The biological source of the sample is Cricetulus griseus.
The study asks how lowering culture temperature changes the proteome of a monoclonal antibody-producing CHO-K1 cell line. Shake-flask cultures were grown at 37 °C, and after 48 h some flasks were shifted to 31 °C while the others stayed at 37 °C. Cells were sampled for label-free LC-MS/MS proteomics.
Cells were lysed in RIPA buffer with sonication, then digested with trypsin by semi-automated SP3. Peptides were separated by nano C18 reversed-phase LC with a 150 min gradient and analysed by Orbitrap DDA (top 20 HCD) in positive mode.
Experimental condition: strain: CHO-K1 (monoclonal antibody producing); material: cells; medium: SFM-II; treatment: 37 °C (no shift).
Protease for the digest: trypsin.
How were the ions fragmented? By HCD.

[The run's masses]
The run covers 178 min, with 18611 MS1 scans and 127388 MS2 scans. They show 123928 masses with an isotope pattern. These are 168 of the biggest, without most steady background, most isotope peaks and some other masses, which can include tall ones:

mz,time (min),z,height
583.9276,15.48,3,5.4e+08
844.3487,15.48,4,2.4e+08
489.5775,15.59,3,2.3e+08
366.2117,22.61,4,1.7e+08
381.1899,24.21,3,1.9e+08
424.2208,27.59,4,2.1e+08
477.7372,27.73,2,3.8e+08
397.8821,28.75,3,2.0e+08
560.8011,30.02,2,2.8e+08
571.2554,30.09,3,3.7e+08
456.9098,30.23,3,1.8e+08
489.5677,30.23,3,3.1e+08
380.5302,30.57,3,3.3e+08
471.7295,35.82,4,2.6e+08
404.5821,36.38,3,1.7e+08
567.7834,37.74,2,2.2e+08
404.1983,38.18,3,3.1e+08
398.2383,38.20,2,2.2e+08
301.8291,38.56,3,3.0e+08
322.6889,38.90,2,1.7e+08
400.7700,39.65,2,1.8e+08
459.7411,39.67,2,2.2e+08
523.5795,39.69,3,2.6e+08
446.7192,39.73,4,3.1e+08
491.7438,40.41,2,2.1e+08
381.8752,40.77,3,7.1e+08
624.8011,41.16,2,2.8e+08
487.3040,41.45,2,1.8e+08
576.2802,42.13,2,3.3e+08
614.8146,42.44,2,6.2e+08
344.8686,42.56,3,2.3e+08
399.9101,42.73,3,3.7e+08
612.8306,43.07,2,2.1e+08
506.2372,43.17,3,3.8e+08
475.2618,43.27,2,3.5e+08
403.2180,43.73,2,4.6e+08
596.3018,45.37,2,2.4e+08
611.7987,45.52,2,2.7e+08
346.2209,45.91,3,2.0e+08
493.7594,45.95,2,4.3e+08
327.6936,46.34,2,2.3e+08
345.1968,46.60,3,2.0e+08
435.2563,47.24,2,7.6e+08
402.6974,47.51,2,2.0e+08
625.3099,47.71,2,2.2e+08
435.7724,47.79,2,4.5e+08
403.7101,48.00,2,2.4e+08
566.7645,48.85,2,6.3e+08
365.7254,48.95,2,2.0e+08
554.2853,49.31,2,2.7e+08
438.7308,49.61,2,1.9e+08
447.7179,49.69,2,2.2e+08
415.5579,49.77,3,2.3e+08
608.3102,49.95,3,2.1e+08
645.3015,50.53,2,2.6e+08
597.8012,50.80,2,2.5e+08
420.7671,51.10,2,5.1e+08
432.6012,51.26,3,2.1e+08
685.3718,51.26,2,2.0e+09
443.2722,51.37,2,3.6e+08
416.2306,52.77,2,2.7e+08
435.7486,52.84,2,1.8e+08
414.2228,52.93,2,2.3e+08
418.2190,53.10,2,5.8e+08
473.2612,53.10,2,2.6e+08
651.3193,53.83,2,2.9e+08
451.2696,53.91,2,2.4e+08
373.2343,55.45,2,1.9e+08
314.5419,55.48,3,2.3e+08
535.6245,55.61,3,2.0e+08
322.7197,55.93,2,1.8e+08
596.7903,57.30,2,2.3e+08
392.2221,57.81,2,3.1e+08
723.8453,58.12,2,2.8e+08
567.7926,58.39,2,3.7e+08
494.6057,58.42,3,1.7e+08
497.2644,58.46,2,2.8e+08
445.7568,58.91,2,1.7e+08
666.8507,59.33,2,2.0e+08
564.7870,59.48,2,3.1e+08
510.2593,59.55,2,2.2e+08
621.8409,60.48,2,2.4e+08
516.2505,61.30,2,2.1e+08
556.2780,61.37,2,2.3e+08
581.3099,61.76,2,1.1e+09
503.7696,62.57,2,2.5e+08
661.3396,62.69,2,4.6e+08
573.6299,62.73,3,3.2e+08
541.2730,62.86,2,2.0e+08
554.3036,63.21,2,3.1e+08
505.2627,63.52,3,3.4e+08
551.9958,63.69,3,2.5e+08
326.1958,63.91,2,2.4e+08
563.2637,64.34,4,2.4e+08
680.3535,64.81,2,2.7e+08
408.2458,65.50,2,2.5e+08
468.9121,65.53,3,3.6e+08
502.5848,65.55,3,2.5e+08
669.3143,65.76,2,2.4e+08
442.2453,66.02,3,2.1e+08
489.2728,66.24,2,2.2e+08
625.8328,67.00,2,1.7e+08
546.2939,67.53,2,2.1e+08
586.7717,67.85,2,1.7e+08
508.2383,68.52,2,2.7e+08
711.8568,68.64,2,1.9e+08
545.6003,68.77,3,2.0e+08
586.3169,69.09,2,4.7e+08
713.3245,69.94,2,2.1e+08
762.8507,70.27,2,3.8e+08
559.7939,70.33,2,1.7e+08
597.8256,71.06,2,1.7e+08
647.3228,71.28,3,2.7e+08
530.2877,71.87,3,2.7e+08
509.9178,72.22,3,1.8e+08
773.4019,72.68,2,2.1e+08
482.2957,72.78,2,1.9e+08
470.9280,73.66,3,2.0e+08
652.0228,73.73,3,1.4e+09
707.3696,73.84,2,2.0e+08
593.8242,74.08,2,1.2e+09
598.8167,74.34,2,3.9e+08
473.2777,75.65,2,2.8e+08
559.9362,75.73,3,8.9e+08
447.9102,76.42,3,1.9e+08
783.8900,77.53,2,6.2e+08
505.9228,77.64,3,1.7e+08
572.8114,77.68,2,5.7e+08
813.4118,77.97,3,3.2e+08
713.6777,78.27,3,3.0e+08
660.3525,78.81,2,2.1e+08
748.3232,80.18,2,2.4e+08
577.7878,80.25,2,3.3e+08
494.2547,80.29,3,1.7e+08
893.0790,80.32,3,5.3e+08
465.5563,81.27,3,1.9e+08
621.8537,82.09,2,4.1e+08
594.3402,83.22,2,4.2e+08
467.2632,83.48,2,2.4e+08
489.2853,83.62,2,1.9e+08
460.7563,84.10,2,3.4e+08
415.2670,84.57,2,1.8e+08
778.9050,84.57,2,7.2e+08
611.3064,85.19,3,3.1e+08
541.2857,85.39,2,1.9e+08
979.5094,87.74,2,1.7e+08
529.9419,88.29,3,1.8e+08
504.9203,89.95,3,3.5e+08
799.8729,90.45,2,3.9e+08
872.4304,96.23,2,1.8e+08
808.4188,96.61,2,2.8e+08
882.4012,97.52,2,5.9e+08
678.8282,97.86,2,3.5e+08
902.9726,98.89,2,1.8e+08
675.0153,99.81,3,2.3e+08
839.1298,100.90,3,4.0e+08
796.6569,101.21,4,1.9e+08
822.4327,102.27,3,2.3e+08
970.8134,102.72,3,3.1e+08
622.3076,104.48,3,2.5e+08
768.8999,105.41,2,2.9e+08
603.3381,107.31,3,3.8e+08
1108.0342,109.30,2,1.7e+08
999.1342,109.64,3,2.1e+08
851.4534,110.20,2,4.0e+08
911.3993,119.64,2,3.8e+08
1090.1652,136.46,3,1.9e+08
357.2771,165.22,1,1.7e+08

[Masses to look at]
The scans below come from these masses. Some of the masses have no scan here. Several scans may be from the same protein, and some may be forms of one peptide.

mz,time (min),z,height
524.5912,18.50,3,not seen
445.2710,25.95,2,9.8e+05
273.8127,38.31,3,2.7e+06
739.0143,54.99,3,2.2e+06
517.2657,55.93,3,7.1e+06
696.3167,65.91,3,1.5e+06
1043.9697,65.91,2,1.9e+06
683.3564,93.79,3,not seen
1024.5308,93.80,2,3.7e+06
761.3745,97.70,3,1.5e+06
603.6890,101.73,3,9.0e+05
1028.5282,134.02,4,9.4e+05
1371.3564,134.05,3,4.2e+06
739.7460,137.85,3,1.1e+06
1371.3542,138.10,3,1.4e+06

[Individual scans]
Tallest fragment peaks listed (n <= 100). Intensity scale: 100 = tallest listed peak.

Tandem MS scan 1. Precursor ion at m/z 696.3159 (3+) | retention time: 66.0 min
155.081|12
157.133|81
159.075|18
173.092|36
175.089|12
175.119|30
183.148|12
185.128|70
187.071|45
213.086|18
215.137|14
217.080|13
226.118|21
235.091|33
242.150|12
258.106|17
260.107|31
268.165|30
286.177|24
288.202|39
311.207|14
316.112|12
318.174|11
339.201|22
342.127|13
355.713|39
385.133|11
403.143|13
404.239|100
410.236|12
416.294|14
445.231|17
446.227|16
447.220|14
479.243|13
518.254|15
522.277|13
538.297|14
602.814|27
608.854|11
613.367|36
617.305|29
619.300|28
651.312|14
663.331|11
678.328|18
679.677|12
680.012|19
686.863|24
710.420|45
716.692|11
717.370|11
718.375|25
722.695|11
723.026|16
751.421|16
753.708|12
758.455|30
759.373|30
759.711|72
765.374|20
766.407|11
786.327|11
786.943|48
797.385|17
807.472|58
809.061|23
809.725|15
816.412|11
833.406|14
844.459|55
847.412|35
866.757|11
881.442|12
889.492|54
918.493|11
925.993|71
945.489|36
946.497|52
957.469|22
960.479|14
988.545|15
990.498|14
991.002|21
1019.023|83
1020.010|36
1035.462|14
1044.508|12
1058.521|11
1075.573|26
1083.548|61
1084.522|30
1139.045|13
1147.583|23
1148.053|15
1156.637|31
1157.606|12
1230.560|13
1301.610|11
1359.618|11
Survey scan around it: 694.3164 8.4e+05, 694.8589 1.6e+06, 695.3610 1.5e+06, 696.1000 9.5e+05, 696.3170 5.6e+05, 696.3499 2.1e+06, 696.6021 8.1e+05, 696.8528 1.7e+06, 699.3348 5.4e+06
Explained peaks: 318.174 y3; 447.220 y4; 518.254 y5; 619.300 y6; 718.375 y7; 847.412 y8; 1301.610 y12; 651.312 y12 2+; 185.128 b2; 786.327 b8; 157.133 a2; 286.177 a3
Call: AIEDEGGNPDEIEVTAEGNK
Est. probability: 0.90

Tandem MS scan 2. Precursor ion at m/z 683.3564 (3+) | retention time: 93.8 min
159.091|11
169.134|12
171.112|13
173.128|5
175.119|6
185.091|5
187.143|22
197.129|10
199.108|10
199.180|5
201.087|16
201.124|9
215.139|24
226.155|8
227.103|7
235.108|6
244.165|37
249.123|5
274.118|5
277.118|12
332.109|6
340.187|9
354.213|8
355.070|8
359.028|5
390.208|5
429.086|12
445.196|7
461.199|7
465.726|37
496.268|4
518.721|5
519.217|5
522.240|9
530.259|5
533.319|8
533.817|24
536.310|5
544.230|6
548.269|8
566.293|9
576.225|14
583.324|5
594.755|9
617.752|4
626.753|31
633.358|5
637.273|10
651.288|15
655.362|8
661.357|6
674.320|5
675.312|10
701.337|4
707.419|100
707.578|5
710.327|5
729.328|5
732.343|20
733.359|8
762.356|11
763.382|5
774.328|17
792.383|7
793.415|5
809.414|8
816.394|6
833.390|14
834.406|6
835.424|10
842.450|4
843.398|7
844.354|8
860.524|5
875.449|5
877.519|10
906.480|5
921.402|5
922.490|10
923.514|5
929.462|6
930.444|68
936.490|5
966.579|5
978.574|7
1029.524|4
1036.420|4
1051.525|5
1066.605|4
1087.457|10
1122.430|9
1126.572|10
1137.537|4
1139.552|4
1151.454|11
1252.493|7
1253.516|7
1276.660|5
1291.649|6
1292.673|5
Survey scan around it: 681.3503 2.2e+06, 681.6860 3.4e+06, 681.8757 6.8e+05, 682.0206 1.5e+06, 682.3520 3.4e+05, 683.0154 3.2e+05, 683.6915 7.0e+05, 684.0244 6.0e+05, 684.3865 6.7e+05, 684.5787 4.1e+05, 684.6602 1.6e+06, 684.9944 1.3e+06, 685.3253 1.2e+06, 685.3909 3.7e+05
Explained peaks: 175.119 y1; 390.208 y4; 675.312 y7; 732.343 y8; 833.390 y9; 930.444 y10; 465.726 y10 2+; 1029.524 y11; 1126.572 y12; 171.112 b2; 583.324 b7; 809.414 b9; 922.490 b10; 566.293 b7-NH3; 792.383 b9-NH3; 340.187 internal PEL; 536.310 internal PELPV; 633.358 internal PELPVP
Call: GIVNGAAPELPVPTGGPMAGSR
Est. probability: 0.99

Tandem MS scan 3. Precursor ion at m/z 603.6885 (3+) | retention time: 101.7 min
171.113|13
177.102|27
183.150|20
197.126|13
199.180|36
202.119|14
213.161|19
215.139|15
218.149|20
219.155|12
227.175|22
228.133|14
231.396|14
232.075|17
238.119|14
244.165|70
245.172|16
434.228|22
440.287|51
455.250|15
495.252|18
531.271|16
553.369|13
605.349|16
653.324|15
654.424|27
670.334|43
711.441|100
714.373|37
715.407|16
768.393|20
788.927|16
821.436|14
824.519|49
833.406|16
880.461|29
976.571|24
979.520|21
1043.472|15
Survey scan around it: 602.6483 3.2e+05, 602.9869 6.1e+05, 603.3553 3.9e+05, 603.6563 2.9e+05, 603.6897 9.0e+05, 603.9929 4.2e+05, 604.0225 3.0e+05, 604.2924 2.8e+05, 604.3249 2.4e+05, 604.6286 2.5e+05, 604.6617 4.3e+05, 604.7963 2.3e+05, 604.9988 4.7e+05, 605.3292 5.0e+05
Explained peaks: 244.165 y2; 440.287 y4; 553.369 y5; 654.424 y6; 711.441 y7; 824.519 y8; 531.271 b5; 768.393 b8-H2O; 202.119 a2
Call: QTLSTPGTVVLGTIPVPK with an M+1 precursor
Est. probability: 0.90

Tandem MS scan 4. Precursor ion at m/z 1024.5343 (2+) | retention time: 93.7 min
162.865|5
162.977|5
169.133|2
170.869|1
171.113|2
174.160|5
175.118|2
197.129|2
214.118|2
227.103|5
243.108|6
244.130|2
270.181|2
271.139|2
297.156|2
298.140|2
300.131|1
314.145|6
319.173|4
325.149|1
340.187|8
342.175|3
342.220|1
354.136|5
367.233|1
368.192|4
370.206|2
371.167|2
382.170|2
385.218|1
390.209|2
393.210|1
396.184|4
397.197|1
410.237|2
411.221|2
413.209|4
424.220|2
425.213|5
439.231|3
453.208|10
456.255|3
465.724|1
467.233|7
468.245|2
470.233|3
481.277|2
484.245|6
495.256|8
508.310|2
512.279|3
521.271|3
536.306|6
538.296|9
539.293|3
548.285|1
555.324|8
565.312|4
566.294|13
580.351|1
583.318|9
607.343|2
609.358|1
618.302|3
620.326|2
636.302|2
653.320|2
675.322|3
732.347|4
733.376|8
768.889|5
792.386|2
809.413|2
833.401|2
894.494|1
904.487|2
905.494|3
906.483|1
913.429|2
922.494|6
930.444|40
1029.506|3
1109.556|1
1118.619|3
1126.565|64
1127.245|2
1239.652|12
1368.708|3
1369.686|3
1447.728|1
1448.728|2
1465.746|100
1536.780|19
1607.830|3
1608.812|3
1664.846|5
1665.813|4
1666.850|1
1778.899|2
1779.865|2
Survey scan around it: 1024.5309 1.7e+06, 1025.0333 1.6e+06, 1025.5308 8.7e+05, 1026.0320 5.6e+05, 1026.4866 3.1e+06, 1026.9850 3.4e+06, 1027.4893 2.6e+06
The same neutral mass as scan 2, in a different charge state and at about the same time. The peaks in common include scan 2's y1, y4, y7, y8, y9, y10, y11 and y12.
Explained peaks: 175.118 y1; 319.173 y3; 390.209 y4; 618.302 y6; 675.322 y7; 732.347 y8; 833.401 y9; 930.444 y10; 1029.506 y11; 1126.565 y12; 1239.652 y13; 620.326 y13 2+; 1368.708 y14; 1465.746 y15; 733.376 y15 2+; 1536.780 y16; 768.889 y16 2+; 1607.830 y17; 1664.846 y18; 1778.899 y19; 171.113 b2; 270.181 b3; 512.279 b6; 583.318 b7; 809.413 b9; 922.494 b10; 1118.619 b12; 913.429 y10-NH3; 1447.728 y15-H2O; 1448.728 y15-NH3; 424.220 b5-NH3; 495.256 b6-NH3; 565.312 b7-H2O; 566.294 b7-NH3; 792.386 b9-NH3; 904.487 b10-H2O; 555.324 a7; 169.133 internal PV-CO; 197.129 internal PV; 214.118 internal VN; 227.103 internal PE; 243.108 internal NGA; 271.139 internal VNG; 297.156 internal GAAP; 298.140 internal APE; 314.145 internal NGAA; 340.187 internal PEL; 342.175 internal VNGA; 411.221 internal APEL; 536.306 internal PELPV
Call: GIVNGAAPELPVPTGGPMAGSR
Est. probability: 0.99

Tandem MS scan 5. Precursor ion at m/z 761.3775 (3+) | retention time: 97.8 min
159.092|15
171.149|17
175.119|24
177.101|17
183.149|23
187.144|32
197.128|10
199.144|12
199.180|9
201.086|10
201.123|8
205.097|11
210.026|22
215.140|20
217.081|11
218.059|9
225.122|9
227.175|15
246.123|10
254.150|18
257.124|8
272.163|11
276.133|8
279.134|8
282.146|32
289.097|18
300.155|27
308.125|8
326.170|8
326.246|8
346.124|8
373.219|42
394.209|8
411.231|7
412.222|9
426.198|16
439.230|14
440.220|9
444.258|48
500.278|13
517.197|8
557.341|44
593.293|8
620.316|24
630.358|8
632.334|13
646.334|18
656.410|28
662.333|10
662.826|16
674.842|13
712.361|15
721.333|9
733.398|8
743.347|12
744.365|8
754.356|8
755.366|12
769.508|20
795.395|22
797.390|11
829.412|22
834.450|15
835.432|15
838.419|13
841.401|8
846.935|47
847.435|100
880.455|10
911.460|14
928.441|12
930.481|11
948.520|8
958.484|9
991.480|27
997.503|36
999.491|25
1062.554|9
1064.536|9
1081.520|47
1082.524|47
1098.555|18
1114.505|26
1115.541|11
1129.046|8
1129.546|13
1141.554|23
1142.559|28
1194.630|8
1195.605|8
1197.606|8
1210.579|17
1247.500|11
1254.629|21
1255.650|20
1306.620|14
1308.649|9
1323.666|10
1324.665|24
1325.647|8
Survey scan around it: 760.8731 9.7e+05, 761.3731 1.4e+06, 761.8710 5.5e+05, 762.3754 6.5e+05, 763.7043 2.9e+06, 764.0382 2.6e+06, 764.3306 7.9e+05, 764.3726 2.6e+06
Explained peaks: 175.119 y1; 632.334 y5; 795.395 y6; 999.491 y8; 1114.505 y9; 1324.665 y11; 662.826 y11 2+; 712.361 y12 2+; 1062.554 y19 2+; 500.278 b5; 958.484 b10; 1210.579 y10-NH3; 1306.620 y11-H2O; 841.401 b9-H2O; 1323.666 b14-NH3; 930.481 a10; 755.366 prec-H2O 3+
Call: ASEVLQSSGVPIDGFYTQEVR
Est. probability: 0.90

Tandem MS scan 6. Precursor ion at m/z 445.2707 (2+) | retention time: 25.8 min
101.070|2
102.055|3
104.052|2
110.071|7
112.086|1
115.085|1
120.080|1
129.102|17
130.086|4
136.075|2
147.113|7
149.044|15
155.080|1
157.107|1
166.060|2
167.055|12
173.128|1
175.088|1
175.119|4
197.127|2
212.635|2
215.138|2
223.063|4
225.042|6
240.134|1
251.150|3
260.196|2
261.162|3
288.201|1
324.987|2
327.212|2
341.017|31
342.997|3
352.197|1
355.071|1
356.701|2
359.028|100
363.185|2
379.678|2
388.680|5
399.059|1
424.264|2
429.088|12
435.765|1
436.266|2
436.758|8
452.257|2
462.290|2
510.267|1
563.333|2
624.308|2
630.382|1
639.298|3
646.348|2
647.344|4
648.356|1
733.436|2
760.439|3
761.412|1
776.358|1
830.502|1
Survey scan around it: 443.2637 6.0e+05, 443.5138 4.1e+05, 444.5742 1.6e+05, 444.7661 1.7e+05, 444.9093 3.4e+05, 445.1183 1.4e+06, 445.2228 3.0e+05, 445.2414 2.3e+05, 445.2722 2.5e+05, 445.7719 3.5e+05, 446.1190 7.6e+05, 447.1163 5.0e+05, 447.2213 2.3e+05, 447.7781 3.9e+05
Explained peaks: 175.119 y1; 563.333 y5; 733.436 y7; 327.212 b3; 424.264 b4; 212.635 b4 2+; 261.162 b5 2+; 157.107 y1-H2O; 352.197 y3-NH3; 436.266 prec-H2O 2+; 436.758 prec-NH3 2+; 112.086 imm R-NH3
Call: RGLPPPPR
Est. probability: 0.90

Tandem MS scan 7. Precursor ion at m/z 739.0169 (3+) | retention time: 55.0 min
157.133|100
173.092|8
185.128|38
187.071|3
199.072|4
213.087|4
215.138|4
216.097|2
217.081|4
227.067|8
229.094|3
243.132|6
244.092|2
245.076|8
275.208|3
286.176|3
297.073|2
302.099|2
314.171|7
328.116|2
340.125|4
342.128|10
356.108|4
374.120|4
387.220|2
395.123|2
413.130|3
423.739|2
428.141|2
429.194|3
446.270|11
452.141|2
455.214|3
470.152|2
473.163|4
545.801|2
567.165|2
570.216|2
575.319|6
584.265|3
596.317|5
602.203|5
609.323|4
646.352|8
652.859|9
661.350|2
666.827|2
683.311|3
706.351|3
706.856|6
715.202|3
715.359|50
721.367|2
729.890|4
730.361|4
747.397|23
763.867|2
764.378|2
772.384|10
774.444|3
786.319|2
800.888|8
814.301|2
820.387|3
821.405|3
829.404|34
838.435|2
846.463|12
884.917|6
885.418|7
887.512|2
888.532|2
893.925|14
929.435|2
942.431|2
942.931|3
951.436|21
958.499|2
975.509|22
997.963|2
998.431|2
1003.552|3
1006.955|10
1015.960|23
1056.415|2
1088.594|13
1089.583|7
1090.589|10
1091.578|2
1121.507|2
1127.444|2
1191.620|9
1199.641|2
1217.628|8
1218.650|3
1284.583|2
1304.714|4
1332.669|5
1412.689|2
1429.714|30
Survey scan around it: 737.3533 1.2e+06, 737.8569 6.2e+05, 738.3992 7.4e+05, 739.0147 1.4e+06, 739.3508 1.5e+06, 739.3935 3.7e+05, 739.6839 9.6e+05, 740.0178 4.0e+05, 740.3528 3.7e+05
Relative to scan 1, this peptide measures about 128.10 Da heavier. The peaks in common include scan 1's b2 and b8. Shifted by that mass: scan 1's y3 to 446.270 (y4 here), y4 to 575.319 (y5 here), y5 to 646.352 (y6 here), y6 to 747.397 (y7 here), y7 to 846.463 (y8 here).
Explained peaks: 275.208 y2; 446.270 y4; 575.319 y5; 646.352 y6; 747.397 y7; 846.463 y8; 423.739 y8 2+; 975.509 y9; 1088.594 y10; 1217.628 y11; 609.323 y11 2+; 1332.669 y12; 666.827 y12 2+; 1429.714 y13; 715.359 y13 2+; 772.384 y14 2+; 800.888 y15 2+; 829.404 y16 2+; 893.925 y17 2+; 951.436 y18 2+; 1015.960 y19 2+; 185.128 b2; 314.171 b3; 429.194 b4; 786.319 b8; 1127.444 b11; 730.361 y7-NH3; 1199.641 y11-H2O; 1412.689 y13-NH3; 706.351 y13-H2O 2+; 706.856 y13-NH3 2+; 763.867 y14-NH3 2+; 820.387 y16-H2O 2+; 884.917 y17-H2O 2+; 885.418 y17-NH3 2+; 942.431 y18-H2O 2+; 942.931 y18-NH3 2+; 1006.955 y19-H2O 2+; 157.133 a2; 286.176 a3; 173.092 internal TA; 187.071 internal EG; 213.087 internal PD; 215.138 internal IE-CO; 217.081 internal ED-CO; 227.067 internal ED-H2O; 229.094 internal GGN; 243.132 internal IE; 244.092 internal EGG; 245.076 internal ED; 302.099 internal DEG; 342.128 internal PDE; 356.108 internal EDE-H2O; 374.120 internal EDE; 455.214 internal PDEI
Call: AIEDEGGNPDEIEVTAEGNKK
Est. probability: 0.99

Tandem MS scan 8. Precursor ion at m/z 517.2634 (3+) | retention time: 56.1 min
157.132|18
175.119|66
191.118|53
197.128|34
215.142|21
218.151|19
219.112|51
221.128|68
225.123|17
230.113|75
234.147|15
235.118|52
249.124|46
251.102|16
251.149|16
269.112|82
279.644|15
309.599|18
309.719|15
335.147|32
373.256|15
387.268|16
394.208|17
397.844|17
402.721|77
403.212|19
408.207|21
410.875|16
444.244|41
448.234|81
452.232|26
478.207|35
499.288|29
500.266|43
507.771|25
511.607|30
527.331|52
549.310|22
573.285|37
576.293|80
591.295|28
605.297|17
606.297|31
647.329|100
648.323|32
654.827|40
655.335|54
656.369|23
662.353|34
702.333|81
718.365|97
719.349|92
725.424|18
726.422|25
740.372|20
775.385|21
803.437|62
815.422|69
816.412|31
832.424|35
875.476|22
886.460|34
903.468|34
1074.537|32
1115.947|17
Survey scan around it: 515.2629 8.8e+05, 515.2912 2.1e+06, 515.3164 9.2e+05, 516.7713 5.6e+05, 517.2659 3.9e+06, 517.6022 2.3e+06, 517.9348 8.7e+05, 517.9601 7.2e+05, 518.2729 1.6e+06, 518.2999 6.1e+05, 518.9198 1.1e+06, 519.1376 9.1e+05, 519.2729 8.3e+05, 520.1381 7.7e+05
Explained peaks: 175.119 y1; 335.147 y2; 448.234 y3; 576.293 y4; 647.329 y5; 718.365 y6; 1074.537 y9; 606.297 y10 2+; 654.827 y11 2+; 719.349 b7; 832.424 b8; 903.468 b9; 452.232 b9 2+; 573.285 b6-NH3; 408.207 b8-NH3 2+; 875.476 a9; 478.207 internal PHNE
Call: AGLPHNEIAAQIC(cam)R
Est. probability: 0.99

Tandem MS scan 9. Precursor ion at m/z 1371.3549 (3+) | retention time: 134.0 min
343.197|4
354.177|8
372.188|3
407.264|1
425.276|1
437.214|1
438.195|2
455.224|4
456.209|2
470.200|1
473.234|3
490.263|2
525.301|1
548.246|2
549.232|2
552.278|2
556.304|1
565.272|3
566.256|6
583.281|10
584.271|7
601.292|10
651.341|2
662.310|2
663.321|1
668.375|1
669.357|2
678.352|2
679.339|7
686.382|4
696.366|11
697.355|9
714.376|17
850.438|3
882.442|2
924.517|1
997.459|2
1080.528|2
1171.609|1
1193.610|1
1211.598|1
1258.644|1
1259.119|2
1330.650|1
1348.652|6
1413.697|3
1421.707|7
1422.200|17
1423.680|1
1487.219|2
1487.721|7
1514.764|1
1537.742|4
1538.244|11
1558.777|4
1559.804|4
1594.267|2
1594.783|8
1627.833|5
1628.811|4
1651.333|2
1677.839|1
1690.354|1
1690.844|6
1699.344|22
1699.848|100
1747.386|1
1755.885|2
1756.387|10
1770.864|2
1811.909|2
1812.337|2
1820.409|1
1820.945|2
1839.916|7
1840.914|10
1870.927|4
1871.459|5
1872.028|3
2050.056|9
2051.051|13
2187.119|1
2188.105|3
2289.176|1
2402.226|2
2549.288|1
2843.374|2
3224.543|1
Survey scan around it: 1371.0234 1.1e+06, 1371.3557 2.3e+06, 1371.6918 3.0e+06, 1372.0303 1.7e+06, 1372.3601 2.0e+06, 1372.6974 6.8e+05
Explained peaks: 552.278 y4; 850.438 y7; 1080.528 y9; 1193.610 y10; 1413.697 y12; 1514.764 y13; 1627.833 y14; 1839.916 y16; 2050.056 y18; 2187.119 y19; 1258.644 y22 2+; 2843.374 y25; 1422.200 y25 2+; 1487.721 y26 2+; 1538.244 y27 2+; 1594.783 y28 2+; 1651.333 y29 2+; 1699.848 y30 2+; 1756.387 y31 2+; 1820.409 y32 2+; 1870.927 y33 2+; 372.188 b4; 473.234 b5; 601.292 b6; 714.376 b7; 924.517 b9; 1690.844 y30-H2O 2+; 1747.386 y31-H2O 2+; 1811.909 y32-NH3 2+; 354.177 b4-H2O; 455.224 b5-H2O; 456.209 b5-NH3; 583.281 b6-H2O; 584.271 b6-NH3; 696.366 b7-H2O; 697.355 b7-NH3; 1558.777 b29-NH3 2+; 686.382 a7; 343.197 internal ITQ; 425.276 internal PILT; 1840.914 y16 isotope; 2051.051 y18 isotope; 2188.105 y19 isotope
Call: NGSITQIPILTMPN(deam)DDITHPIPDLTGYITEGQIYVDR
Est. probability: 0.70
Lower-ranked matches: another sequence or form (0.30)

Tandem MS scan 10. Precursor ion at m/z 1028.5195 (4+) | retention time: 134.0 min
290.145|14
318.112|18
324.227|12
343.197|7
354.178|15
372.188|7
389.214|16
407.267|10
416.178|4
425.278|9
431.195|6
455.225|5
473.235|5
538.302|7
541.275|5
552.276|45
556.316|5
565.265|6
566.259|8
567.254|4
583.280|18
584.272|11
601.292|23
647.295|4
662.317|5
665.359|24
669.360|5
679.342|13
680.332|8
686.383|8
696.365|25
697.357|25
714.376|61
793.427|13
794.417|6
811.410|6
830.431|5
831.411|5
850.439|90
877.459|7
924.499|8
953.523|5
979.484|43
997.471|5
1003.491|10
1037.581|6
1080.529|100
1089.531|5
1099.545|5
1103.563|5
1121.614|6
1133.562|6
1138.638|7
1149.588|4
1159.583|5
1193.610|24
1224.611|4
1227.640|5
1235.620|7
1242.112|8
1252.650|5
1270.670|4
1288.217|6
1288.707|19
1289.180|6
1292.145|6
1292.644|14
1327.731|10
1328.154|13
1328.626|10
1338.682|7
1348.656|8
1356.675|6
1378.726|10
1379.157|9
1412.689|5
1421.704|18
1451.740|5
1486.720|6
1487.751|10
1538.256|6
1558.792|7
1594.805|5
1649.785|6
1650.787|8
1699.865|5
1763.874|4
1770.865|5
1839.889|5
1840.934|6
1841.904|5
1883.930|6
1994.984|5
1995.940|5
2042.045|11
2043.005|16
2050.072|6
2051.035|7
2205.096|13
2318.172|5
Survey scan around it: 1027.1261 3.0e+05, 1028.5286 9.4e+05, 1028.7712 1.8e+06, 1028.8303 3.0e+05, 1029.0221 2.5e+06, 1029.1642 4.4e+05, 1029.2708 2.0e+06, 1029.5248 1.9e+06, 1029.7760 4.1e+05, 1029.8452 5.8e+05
Explained peaks: 290.145 y2; 389.214 y3; 552.276 y4; 665.359 y5; 793.427 y6; 850.439 y7; 979.484 y8; 1080.529 y9; 1193.610 y10; 1356.675 y11; 1839.889 y16; 1421.704 y25 2+; 372.188 b4; 473.235 b5; 601.292 b6; 714.376 b7; 1138.638 b11; 1412.689 y25-H2O 2+; 354.178 b4-H2O; 455.225 b5-H2O; 583.280 b6-H2O; 584.272 b6-NH3; 696.365 b7-H2O; 697.357 b7-NH3; 1121.614 b11-NH3; 1252.650 b12-NH3; 686.383 a7; 324.227 internal IPI; 343.197 internal ITQ; 416.178 internal TEGQ; 556.316 internal PILTM
Call: NGSITQIPILTMPNDDITHPIPDLTGYITEGQIYVDR
Est. probability: 0.99

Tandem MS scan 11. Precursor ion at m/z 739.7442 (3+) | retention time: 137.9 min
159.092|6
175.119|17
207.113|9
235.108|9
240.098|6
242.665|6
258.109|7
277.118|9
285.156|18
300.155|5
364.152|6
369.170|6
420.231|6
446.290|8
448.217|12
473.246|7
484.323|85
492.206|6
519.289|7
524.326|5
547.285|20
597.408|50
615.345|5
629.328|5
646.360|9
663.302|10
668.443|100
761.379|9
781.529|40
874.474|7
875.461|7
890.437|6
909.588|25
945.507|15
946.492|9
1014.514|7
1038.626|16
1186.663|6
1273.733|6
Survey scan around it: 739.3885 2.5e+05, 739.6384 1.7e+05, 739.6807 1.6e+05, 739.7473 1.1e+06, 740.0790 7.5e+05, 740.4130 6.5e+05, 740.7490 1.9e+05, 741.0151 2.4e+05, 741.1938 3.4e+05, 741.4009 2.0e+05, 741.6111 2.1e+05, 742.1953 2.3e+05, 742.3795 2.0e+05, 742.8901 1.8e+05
Explained peaks: 175.119 y1; 484.323 y4; 242.665 y4 2+; 597.408 y5; 668.443 y6; 781.529 y7; 909.588 y8; 1038.626 y9; 285.156 b3; 448.217 b4; 547.285 b5; 646.360 b6; 761.379 b7; 874.474 b8; 945.507 b9; 629.328 b6-NH3; 1014.514 b10-H2O; 519.289 a5; 207.113 internal SF-CO; 235.108 internal SF; 240.098 internal EQ-H2O; 258.109 internal EQ; 277.118 internal FE; 300.155 internal DLA; 364.152 internal SFE; 492.206 internal SFEQ
Call: VGQYVVDLASFEQLALPVLR
Est. probability: 0.99

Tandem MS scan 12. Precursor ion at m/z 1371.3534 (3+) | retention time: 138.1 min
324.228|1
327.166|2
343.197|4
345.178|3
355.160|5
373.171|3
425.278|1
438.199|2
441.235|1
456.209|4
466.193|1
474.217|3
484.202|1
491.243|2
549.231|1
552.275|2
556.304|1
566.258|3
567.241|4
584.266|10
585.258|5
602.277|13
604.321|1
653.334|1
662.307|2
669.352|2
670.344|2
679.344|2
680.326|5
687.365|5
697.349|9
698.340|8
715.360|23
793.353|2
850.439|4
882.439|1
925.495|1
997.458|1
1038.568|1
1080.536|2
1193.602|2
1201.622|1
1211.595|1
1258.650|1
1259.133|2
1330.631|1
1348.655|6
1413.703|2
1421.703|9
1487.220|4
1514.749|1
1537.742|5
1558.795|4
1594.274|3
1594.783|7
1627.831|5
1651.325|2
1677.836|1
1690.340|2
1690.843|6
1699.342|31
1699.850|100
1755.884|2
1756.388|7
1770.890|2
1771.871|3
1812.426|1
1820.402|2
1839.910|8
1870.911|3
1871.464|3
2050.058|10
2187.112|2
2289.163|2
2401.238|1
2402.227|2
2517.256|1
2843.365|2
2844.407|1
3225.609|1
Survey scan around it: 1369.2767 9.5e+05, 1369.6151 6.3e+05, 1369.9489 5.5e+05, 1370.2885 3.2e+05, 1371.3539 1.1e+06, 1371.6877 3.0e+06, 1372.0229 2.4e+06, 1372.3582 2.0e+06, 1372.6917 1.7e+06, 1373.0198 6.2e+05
Against scan 10, the neutral mass is about 0.99 Da heavier. Shared peaks include that scan's y4, y7, y9, y10, y16 and y25 2+. Shifted by that mass: that scan's b4 to 373.171, b5 to 474.217, b6 to 602.277, b7 to 715.360.
Explained peaks: 552.275 y4; 850.439 y7; 1080.536 y9; 1193.602 y10; 1413.703 y12; 1514.749 y13; 1627.831 y14; 1839.910 y16; 2050.058 y18; 2187.112 y19; 2401.238 y21; 1258.650 y22 2+; 1421.703 y25 2+; 1487.220 y26 2+; 1537.742 y27 2+; 1594.274 y28 2+; 1699.342 y30 2+; 1755.884 y31 2+; 373.171 b4; 474.217 b5; 602.277 b6; 715.360 b7; 925.495 b9; 1038.568 b10; 1690.340 y30-H2O 2+; 1690.843 y30-NH3 2+; 355.160 b4-H2O; 456.209 b5-H2O; 584.266 b6-H2O; 585.258 b6-NH3; 697.349 b7-H2O; 698.340 b7-NH3; 1558.795 b29-NH3 2+; 1651.325 b31-H2O 2+; 1771.871 b33-H2O 2+; 345.178 a4; 687.365 a7; 324.228 internal IPI; 343.197 internal ITQ; 425.278 internal PILT; 1594.783 y28 2+ isotope; 1699.850 y30 2+ isotope; 2402.227 y21 isotope
Call: N(deam)GSITQIPILTMPNDDITHPIPDLTGYITEGQIYVDR
Est. probability: 0.99

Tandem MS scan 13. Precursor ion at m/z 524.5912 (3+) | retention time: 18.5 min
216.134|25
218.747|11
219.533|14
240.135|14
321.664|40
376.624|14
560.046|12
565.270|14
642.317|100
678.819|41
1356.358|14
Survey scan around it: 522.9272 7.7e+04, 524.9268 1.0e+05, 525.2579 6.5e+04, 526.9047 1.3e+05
Explained peaks: 642.317 y6; 321.664 y6 2+; 678.819 y12 2+; 216.134 b2
Call: SKDLDDQKPGPSER
Est. probability: 0.60
Lower-ranked matches: another sequence or form (0.40)

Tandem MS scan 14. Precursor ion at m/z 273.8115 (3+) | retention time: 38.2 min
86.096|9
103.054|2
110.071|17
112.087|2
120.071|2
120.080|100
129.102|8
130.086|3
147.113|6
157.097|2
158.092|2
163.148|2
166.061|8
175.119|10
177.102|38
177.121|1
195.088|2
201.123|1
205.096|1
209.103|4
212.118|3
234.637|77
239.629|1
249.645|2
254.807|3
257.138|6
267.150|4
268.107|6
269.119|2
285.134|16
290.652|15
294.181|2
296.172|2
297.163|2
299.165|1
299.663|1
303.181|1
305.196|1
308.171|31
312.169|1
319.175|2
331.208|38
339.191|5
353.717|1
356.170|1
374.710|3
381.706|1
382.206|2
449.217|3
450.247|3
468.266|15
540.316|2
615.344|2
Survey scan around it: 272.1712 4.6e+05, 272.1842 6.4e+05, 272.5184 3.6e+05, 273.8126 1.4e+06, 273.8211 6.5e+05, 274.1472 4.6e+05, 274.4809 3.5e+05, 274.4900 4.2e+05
Explained peaks: 175.119 y1; 331.208 y3; 468.266 y4; 234.637 y4 2+; 308.171 y5 2+; 381.706 y6 2+; 254.807 y6 3+; 205.096 b2; 158.092 y1-NH3; 177.102 a2; 129.102 internal GV-CO; 157.097 internal GV; 195.088 internal HG; 257.138 internal FH-CO; 285.134 internal FH; 110.071 imm H; 112.087 imm R-NH3; 120.080 imm F
Call: GFFHGVR
Est. probability: 0.99

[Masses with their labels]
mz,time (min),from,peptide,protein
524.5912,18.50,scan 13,SKDLDDQKPGPSER (uncertain),"Safb, if the peptide is right"
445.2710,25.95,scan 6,RGLPPPPR,Safb
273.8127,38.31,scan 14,GFFHGVR,Slc25a1
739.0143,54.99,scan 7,AIEDEGGNPDEIEVTAEGNKK,Safb
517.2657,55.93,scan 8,AGLPHNEIAAQIC(cam)R,Atp6v1b2
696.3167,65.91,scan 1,AIEDEGGNPDEIEVTAEGNK,Safb
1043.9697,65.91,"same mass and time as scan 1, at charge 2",AIEDEGGNPDEIEVTAEGNK,Safb
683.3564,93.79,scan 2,GIVNGAAPELPVPTGGPMAGSR,Atp6v1b2
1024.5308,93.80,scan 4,GIVNGAAPELPVPTGGPMAGSR,Atp6v1b2
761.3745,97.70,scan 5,ASEVLQSSGVPIDGFYTQEVR,Ntpcr
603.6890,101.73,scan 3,QTLSTPGTVVLGTIPVPK with an M+1 precursor,Ntpcr
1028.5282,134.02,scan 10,NGSITQIPILTMPNDDITHPIPDLTGYITEGQIYVDR,Atp6v1b2
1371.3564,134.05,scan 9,NGSITQIPILTMPN(deam)DDITHPIPDLTGYITEGQIYVDR (uncertain),"Atp6v1b2, if the peptide is right"
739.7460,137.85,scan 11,VGQYVVDLASFEQLALPVLR,Ntpcr
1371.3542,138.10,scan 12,N(deam)GSITQIPILTMPNDDITHPIPDLTGYITEGQIYVDR,Atp6v1b2

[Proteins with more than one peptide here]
- Scans 1, 6 and 7: 3 peptides of Scaffold attachment factor B1 isoform X2 (Safb, A0A9J7FZ43). These scans cover residues 64-84 and 831-838 of its 938 residues. Scan 13 may belong here too.
- Scans 2, 4, 8, 10 and 12: 3 peptides of Vacuolar proton pump subunit B (Atp6v1b2, A0A061IQ35). These scans cover residues 8-29, 195-208 and 345-381 of its 511 residues. Scan 9 may belong here too.
- Scans 3, 5 and 11: 3 peptides of Nucleoside-triphosphatase C1orf57 (Ntpcr, G3GWZ6). These scans cover residues 22-42, 78-97 and 131-148 of its 190 residues.